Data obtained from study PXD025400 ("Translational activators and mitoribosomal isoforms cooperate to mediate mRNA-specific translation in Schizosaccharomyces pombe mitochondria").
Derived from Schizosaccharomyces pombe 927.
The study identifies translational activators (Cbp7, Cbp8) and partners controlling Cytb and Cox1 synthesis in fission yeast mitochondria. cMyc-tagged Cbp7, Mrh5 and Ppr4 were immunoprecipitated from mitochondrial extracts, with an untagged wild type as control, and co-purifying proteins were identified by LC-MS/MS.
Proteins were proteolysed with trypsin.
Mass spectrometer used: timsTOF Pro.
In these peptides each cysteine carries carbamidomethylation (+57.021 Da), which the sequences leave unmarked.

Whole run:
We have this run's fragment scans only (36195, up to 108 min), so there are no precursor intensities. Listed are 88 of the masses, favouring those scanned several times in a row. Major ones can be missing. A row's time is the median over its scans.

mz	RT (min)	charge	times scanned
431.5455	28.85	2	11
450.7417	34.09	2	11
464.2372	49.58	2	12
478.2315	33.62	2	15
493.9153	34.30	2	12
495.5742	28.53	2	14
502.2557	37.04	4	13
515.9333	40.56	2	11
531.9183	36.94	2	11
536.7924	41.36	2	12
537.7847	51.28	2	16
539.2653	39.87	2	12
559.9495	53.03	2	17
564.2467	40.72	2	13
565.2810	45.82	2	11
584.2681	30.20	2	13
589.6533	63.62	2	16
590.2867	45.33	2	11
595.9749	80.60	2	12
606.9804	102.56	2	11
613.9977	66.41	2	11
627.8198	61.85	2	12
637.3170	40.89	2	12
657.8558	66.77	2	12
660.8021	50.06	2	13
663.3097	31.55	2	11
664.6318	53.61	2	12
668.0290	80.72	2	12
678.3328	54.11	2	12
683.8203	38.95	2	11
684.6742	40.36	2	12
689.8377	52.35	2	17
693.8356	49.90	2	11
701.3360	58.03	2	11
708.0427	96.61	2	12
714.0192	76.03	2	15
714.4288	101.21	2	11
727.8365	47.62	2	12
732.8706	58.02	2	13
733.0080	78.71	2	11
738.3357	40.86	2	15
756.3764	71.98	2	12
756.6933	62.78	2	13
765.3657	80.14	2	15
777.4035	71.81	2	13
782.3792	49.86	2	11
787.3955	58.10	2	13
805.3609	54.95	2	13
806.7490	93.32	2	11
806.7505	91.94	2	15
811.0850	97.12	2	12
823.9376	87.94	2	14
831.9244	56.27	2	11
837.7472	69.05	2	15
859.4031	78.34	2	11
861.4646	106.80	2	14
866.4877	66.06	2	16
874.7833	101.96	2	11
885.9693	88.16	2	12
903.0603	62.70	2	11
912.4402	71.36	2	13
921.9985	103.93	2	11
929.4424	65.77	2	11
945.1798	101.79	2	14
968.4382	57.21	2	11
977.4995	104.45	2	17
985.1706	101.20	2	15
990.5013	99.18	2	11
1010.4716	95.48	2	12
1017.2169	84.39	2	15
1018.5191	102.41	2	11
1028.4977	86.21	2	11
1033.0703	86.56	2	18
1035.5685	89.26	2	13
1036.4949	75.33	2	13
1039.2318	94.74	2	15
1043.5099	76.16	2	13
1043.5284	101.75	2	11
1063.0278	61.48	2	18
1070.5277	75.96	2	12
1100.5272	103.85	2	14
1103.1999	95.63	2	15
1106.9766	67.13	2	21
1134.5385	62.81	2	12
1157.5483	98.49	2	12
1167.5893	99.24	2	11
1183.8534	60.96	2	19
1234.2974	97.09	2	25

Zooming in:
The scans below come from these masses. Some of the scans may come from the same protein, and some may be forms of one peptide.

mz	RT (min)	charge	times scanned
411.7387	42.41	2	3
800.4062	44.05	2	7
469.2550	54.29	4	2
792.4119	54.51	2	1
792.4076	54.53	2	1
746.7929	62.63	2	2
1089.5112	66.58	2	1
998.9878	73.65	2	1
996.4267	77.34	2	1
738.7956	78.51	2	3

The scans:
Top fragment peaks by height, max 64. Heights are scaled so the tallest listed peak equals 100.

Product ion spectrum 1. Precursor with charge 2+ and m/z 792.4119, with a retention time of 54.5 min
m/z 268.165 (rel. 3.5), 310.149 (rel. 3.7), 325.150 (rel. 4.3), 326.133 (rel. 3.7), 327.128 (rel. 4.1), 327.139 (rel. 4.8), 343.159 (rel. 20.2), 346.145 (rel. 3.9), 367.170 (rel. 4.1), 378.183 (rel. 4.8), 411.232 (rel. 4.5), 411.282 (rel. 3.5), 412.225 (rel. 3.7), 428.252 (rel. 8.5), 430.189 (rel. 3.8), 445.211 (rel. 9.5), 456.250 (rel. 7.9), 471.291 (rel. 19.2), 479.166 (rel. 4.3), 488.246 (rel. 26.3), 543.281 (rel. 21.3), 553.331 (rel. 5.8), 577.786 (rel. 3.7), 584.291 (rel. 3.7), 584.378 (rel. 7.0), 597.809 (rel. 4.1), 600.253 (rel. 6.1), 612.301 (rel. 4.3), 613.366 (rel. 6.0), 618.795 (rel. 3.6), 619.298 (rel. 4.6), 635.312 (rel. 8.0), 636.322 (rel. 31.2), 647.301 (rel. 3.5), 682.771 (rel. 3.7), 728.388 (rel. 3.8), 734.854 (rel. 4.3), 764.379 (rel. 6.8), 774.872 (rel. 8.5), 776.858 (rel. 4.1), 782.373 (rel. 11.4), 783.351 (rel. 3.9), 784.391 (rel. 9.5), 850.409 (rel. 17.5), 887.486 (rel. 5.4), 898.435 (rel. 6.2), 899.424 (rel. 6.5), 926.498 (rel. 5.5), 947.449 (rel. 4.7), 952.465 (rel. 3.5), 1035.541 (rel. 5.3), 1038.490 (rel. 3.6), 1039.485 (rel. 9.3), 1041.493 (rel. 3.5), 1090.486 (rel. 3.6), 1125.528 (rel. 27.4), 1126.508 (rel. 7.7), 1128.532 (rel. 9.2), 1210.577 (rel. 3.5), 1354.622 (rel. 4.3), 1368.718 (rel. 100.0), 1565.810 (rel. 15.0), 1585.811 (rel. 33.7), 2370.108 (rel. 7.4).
Sequence: NTPPKEDSMLPNLK [very likely]
Peak assignments: y4 = 471.291; y5 = 584.378; b7 = 782.373; b11 = 1210.577; y12 = 1368.718
Further peaks fit a co-eluting peptide: LNDISSTSQFPSER (2+), giving b3 = 343.159; y4 = 488.246; b5 = 543.281; y5 = 635.312; y7 = 850.409; y9 = 1038.490

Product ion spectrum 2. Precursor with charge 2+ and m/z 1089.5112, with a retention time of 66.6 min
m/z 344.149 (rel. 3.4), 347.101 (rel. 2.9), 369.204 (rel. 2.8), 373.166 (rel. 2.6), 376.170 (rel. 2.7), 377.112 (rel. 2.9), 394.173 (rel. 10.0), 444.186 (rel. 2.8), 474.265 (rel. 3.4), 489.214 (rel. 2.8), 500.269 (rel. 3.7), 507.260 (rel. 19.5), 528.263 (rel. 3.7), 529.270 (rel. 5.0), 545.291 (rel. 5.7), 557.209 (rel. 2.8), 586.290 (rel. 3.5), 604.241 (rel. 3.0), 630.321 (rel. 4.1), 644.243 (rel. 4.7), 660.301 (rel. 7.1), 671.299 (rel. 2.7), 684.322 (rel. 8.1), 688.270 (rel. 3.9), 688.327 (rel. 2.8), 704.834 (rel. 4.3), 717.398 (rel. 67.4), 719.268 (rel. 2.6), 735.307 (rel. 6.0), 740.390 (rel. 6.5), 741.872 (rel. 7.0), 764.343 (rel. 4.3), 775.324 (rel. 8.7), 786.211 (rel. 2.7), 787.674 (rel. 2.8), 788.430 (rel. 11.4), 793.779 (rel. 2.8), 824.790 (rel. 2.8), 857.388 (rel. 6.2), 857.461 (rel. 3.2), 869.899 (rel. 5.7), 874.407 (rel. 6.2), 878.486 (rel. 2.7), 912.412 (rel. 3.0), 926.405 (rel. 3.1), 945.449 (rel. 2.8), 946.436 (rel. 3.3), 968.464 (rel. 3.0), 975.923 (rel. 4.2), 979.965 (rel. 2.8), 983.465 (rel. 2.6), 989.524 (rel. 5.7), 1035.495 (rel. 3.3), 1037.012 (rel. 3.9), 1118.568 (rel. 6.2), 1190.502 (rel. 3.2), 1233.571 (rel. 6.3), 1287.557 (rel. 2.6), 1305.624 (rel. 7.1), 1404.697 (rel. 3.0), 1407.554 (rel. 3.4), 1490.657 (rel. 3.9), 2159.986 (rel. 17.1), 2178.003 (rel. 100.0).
Sequence: LVEDACSVADENSAPILCSK [near certain]
Peak assignments: int(VED) = 344.149; int(DAC) = 347.101; y3-H2O = 376.170; y3 = 394.173; a5 = 500.269; y4 = 507.260; b5 = 528.263; y6 = 717.398; b7 = 775.324; y7 = 788.430; y8-H2O = 857.461; b8 = 874.407; b9 = 945.449; y9 = 989.524; y10 = 1118.568; y11 = 1233.571; precursor = 2178.003

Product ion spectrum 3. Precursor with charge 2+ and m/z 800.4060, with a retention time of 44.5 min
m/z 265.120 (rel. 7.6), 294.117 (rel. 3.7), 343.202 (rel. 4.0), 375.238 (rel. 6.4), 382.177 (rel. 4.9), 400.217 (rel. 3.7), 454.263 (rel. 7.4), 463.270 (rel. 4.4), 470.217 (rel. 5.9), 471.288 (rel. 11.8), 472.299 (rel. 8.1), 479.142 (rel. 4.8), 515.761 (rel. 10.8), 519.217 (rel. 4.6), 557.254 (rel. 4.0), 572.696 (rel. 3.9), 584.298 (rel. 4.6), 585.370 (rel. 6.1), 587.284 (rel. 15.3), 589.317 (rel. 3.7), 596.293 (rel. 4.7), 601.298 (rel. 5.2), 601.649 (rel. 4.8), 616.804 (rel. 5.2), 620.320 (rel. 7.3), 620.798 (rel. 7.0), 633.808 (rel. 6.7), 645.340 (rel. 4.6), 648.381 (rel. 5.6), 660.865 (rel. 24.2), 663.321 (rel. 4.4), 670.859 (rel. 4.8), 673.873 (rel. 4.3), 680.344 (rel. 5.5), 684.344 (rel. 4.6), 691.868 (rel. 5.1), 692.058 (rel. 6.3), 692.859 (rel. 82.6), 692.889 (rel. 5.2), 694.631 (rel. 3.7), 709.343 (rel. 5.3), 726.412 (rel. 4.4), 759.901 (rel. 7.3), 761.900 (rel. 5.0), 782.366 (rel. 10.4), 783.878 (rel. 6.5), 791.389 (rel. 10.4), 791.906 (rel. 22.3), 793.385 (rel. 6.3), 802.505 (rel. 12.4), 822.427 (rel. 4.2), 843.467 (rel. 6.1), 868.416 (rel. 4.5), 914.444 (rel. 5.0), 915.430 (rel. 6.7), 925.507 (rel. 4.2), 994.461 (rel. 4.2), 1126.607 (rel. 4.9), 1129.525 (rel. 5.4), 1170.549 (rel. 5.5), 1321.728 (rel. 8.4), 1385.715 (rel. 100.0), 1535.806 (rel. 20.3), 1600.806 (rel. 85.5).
Sequence: NTPPKEDSM(ox)LPNLK [toss-up]
Peak assignments: y4-NH3 = 454.263; y4 = 471.288; int(EDSM(ox)) = 479.142; int(PKEDS) = 557.254; y10-NH3++ = 587.284; y12-CH4SO++ = 660.865; y12-NH3++ = 684.344; y12++ = 692.859; b7 = 782.366; precursor-H2O++ = 791.389; precursor-NH3++ = 791.906; y10-CH4SO = 1126.607; b10 = 1129.525

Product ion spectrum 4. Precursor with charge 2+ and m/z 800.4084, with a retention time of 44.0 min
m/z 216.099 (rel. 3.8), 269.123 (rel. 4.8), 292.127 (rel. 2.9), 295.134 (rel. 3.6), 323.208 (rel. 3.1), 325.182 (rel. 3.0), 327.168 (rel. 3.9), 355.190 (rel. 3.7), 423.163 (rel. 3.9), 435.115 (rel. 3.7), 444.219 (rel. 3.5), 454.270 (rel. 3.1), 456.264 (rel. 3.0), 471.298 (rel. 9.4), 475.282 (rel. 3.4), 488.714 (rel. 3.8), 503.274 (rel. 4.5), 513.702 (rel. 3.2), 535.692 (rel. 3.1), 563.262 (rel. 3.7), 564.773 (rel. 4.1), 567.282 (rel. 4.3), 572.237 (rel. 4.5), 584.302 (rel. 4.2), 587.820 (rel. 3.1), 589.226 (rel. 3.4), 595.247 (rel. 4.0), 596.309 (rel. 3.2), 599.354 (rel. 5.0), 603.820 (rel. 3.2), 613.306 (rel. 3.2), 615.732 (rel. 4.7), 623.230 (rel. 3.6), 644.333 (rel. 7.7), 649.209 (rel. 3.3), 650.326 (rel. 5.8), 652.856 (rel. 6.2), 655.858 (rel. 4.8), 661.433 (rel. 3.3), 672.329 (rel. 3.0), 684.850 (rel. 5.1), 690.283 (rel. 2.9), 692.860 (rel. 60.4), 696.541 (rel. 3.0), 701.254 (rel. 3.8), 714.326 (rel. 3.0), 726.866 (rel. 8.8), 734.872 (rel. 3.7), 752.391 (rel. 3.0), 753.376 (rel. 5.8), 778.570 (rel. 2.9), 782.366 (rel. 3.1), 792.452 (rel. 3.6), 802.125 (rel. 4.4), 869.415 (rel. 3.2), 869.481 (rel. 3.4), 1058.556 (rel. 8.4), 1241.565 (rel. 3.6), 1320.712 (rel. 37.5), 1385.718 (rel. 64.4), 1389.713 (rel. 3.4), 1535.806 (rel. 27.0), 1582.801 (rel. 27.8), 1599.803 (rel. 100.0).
Sequence: NTPPKEDSM(ox)LPNLK [very likely]
Peak assignments: b2 = 216.099; y4-NH3 = 454.270; y4 = 471.298; y11++ = 644.333; b6-NH3 = 650.326; y12++ = 692.860; y13-NH3++ = 734.872; b7 = 782.366; b8 = 869.415; y12-CH4SO = 1320.712; b13-CH4SO = 1389.713; precursor = 1599.803

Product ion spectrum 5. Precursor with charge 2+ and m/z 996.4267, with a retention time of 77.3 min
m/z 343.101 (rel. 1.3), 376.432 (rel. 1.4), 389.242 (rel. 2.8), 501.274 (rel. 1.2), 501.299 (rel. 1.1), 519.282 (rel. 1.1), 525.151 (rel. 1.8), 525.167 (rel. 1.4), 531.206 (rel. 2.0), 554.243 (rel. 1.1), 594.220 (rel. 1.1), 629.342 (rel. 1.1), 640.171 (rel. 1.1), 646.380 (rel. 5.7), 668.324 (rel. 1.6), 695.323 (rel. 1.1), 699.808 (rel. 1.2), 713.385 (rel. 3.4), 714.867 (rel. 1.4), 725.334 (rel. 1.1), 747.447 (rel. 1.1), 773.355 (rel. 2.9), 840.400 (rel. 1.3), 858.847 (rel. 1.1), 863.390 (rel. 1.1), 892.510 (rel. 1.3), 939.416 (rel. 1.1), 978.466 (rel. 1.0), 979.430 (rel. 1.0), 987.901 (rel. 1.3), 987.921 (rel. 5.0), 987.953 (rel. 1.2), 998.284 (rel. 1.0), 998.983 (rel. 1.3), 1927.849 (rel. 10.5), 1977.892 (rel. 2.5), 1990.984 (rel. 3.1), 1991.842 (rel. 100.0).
Sequence: DSEDFDM(ox)DEFVKELEK [very likely]
Peak assignments: y3 = 389.242; y5-NH3 = 629.342; y5 = 646.380; y12++ = 773.355; b14++ = 858.847; y7 = 892.510; precursor-NH3++ = 987.921; precursor = 1991.842

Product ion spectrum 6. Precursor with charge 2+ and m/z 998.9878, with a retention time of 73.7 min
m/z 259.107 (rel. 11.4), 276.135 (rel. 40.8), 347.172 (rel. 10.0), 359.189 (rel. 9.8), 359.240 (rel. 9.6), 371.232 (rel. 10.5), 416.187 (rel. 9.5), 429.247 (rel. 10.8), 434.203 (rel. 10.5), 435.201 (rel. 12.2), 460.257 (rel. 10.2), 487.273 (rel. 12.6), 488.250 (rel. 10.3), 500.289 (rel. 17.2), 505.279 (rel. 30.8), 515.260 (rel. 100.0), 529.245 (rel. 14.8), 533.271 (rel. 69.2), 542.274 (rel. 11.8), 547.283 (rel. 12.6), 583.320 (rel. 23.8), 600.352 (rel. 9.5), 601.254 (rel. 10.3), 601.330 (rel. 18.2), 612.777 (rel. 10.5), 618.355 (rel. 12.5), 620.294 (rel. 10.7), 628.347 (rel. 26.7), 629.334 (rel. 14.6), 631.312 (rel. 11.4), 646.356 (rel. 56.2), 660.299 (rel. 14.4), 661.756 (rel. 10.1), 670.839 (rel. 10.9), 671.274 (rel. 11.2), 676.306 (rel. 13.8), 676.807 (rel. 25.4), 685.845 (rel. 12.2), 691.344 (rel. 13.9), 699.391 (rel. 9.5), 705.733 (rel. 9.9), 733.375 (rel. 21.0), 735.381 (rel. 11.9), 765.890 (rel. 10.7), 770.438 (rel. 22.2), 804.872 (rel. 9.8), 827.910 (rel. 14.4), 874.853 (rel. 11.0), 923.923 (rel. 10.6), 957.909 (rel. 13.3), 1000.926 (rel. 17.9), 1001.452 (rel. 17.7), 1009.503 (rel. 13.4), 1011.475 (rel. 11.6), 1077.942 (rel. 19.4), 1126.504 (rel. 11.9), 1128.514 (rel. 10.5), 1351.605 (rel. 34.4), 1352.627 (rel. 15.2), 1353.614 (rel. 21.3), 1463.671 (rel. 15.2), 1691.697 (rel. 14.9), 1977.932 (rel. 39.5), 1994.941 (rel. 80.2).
Sequence: FQASVLPEDYNLDEQTK [very likely]
Peak assignments: b2-NH3 = 259.107; b2 = 276.135; b3 = 347.172; y3-NH3 = 359.189; int(ASVL) = 371.232; b4 = 434.203; a5 = 505.279; b5-H2O = 515.260; b5 = 533.271; y5 = 620.294; b6-H2O = 628.347; b6-NH3 = 629.334; b6 = 646.356; y11++ = 676.306; y6 = 733.375; y11 = 1351.605

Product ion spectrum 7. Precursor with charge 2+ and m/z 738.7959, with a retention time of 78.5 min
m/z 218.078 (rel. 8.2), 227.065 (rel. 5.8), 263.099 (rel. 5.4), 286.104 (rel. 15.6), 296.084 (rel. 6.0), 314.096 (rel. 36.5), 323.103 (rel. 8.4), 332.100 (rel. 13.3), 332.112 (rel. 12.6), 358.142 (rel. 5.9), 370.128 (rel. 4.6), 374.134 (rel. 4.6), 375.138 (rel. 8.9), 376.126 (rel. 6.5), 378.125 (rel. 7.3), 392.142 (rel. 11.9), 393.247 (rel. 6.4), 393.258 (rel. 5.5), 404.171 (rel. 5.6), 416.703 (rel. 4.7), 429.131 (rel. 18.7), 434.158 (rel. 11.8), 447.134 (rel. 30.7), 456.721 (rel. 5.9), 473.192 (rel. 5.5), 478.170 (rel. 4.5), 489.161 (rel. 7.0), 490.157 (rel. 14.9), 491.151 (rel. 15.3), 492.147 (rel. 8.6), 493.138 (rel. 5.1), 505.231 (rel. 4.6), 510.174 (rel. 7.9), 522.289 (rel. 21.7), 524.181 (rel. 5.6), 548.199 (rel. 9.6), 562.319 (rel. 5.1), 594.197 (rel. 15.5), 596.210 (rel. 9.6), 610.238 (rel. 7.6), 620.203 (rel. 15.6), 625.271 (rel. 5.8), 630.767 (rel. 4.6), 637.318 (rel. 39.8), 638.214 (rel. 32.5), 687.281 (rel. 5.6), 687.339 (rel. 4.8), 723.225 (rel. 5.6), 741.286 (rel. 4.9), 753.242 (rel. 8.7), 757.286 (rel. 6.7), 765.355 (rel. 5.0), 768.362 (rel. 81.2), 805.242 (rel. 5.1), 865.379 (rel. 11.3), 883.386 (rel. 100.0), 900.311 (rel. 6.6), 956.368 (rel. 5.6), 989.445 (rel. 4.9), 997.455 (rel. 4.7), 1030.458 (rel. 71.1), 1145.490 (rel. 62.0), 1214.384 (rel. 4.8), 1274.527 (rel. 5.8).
Sequence: DSEDFDMDEFVK [near certain]
Peak assignments: b3-H2O = 314.096; b3 = 332.112; int(EDF-H2O) = 374.134; int(EDF) = 392.142; y3 = 393.247; b4-H2O = 429.131; b4 = 447.134; y4 = 522.289; b5 = 594.197; y5 = 637.318; y6 = 768.362; y7-H2O = 865.379; y7 = 883.386; y8 = 1030.458; y9 = 1145.490; y10 = 1274.527

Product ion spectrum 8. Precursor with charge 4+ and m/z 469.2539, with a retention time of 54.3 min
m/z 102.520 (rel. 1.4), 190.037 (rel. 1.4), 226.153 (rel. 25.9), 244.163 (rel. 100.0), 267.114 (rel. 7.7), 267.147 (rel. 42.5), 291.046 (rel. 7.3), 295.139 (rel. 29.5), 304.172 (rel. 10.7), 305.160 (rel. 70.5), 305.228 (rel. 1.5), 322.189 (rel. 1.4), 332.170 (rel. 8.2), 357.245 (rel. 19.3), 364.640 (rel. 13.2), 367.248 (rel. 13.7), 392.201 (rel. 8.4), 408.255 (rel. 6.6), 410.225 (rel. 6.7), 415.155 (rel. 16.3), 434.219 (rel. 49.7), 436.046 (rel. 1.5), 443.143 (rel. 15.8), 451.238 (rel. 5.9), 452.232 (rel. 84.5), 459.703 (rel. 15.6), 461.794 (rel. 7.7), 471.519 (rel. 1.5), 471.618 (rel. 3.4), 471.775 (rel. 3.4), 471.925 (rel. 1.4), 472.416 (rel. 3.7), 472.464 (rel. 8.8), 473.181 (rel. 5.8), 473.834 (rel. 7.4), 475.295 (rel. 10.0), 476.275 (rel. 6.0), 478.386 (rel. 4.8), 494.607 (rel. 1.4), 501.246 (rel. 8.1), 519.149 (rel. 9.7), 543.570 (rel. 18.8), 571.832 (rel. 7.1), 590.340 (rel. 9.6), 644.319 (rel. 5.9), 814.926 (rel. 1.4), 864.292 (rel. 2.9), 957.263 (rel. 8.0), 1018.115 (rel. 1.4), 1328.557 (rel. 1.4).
Sequence: no confident match

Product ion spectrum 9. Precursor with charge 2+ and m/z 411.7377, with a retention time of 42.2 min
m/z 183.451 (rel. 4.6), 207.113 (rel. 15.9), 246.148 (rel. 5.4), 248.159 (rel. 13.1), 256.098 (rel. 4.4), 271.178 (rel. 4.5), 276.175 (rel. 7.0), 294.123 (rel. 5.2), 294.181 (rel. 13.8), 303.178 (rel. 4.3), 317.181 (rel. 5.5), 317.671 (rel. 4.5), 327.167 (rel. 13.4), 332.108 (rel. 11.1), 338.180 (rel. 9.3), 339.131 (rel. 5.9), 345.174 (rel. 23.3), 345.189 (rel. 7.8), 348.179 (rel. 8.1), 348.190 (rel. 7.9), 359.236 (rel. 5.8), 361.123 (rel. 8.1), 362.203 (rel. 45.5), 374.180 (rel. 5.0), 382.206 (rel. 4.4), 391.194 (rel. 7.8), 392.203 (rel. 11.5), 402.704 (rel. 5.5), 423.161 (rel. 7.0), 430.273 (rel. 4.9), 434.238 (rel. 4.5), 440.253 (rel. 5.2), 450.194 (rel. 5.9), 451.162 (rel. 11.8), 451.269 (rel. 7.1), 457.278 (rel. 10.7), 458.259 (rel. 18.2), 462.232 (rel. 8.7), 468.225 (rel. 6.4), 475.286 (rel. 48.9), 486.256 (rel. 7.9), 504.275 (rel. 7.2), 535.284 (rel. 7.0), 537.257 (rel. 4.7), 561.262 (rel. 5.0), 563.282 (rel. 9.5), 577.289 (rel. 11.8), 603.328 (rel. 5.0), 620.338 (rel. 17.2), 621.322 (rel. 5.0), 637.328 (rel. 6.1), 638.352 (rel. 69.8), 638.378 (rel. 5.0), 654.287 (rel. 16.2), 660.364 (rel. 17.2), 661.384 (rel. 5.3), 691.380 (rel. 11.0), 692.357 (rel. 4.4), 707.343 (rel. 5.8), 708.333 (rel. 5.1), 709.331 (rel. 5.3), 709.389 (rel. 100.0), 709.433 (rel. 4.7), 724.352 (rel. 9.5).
Sequence: IAYLNTK [near certain]
Peak assignments: y2 = 248.159; y3-NH3 = 345.174; b3 = 348.190; y3 = 362.203; int(YLN) = 391.194; y4-H2O = 457.278; y4-NH3 = 458.259; int(AYLN) = 462.232; y4 = 475.286; y5-H2O = 620.338; y5-NH3 = 621.322; y5 = 638.352; y6-H2O = 691.380; y6-NH3 = 692.357; y6 = 709.389

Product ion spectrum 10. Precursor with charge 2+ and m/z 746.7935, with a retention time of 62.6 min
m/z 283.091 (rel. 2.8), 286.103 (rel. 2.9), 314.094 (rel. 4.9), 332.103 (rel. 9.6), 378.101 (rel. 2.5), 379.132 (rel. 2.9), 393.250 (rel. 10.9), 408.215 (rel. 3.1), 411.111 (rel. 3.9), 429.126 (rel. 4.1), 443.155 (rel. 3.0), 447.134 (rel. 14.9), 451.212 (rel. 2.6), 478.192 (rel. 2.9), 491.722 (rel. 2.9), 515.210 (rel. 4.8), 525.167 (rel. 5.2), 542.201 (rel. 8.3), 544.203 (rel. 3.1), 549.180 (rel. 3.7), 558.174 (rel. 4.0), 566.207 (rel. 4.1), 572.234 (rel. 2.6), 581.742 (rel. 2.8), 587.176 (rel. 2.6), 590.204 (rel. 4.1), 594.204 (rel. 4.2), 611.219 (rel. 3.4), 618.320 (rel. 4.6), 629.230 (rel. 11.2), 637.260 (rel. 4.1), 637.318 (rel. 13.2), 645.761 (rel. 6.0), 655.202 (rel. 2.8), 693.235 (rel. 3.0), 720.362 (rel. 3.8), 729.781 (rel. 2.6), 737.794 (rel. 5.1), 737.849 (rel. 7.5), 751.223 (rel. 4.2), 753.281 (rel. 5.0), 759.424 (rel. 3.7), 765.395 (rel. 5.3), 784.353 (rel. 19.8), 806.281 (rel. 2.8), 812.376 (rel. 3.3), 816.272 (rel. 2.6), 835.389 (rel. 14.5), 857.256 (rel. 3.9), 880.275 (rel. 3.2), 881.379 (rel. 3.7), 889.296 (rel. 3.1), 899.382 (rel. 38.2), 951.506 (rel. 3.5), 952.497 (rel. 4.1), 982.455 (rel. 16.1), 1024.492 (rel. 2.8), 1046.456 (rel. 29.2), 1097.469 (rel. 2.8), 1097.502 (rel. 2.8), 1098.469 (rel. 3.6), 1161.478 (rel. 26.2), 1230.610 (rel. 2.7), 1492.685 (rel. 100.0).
Compared with scan 7, this peptide measures about 16.00 Da heavier. Recurring here: scan 7's b3, b4, b5, y3 and y5. Shifted by that mass: scan 7's y6 to 784.353, y7 to 899.382, y8 to 1046.456, y9 to 1161.478.
Sequence: DSEDFDM(ox)DEFVK [near certain]
Peak assignments: b3-H2O = 314.094; b3 = 332.103; y3 = 393.250; b4-H2O = 429.126; b4 = 447.134; y8-NH3++ = 515.210; int(DFDM(ox)) = 525.167; a5 = 566.207; y9-H2O++ = 572.234; b5 = 594.204; y5 = 637.318; y10++ = 645.761; precursor-H2O++ = 737.794; y6 = 784.353; y7-H2O = 881.379; y7 = 899.382; y8-CH4SO = 982.455; y8 = 1046.456; y9 = 1161.478

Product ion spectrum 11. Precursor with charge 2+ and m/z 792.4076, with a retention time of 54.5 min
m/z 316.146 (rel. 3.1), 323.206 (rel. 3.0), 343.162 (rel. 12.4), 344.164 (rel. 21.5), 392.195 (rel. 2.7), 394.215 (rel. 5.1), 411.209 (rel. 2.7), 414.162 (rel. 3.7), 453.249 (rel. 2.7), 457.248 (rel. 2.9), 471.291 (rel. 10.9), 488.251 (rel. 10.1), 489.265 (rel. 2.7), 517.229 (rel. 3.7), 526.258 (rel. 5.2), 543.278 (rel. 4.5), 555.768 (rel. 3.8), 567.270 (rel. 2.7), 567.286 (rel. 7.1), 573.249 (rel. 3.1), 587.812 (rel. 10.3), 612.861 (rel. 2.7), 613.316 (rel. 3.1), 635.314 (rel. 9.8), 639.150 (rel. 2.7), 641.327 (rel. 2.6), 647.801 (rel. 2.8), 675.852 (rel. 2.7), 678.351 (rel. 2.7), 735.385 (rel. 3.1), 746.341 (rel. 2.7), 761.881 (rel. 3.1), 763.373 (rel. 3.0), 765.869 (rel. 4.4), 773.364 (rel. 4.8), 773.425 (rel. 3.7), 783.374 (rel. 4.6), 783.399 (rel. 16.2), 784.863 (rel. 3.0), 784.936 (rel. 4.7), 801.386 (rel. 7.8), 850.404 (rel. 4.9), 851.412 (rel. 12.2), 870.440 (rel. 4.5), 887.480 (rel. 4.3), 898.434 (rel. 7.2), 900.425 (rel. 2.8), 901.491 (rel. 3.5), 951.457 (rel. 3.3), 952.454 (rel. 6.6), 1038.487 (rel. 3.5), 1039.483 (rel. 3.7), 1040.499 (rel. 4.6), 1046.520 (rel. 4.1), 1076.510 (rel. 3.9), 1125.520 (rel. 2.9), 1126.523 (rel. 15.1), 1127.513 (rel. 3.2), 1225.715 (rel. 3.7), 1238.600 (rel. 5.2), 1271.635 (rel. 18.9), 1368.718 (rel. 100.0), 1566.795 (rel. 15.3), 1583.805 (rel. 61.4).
Sequence: NTPPKEDSMLPNLK [very likely]
Peak assignments: int(PPK) = 323.206; b4-H2O = 392.195; y4 = 471.291; y10++ = 587.812; y12-H2O++ = 675.852; y13++ = 735.385; precursor-H2O++ = 783.399; y9 = 1046.520; y12 = 1368.718; precursor = 1583.805
Further peaks fit a co-eluting peptide: LNDISSTSQFPSER (2+), giving b3 = 343.162; b5 = 543.278; y5 = 635.314; y6 = 763.373; y7 = 850.404; y8 = 951.457; y9 = 1038.487; y10 = 1125.520; y11 = 1238.600

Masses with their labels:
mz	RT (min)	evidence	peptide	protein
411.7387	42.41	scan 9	IAYLNTK	tim11
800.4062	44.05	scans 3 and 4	NTPPKEDSM(ox)LPNLK	tim11
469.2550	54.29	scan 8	unknown	-
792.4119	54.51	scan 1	NTPPKEDSMLPNLK	tim11
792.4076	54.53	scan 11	NTPPKEDSMLPNLK	tim11
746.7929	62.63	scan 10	DSEDFDM(ox)DEFVK	tim11
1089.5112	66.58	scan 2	LVEDACSVADENSAPILCSK	tsc2
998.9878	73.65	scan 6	FQASVLPEDYNLDEQTK	tsc2
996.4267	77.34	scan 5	DSEDFDM(ox)DEFVKELEK	tim11
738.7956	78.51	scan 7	DSEDFDMDEFVK	tim11

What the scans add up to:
- Scans 1, 4, 5, 7, 9, 10 and 11: 4 peptides of ATP synthase subunit e, mitochondrial (tim11, Q9URV6). These scans cover residues 53-73 and 75-90 of its 92 residues. Scan 3 may belong here too.
- Scans 2 and 6: 2 peptides of Tuberous sclerosis 2 protein homolog (tsc2, Q9UUG9). These scans cover residues 483-502 and 1307-1323 of its 1339 residues.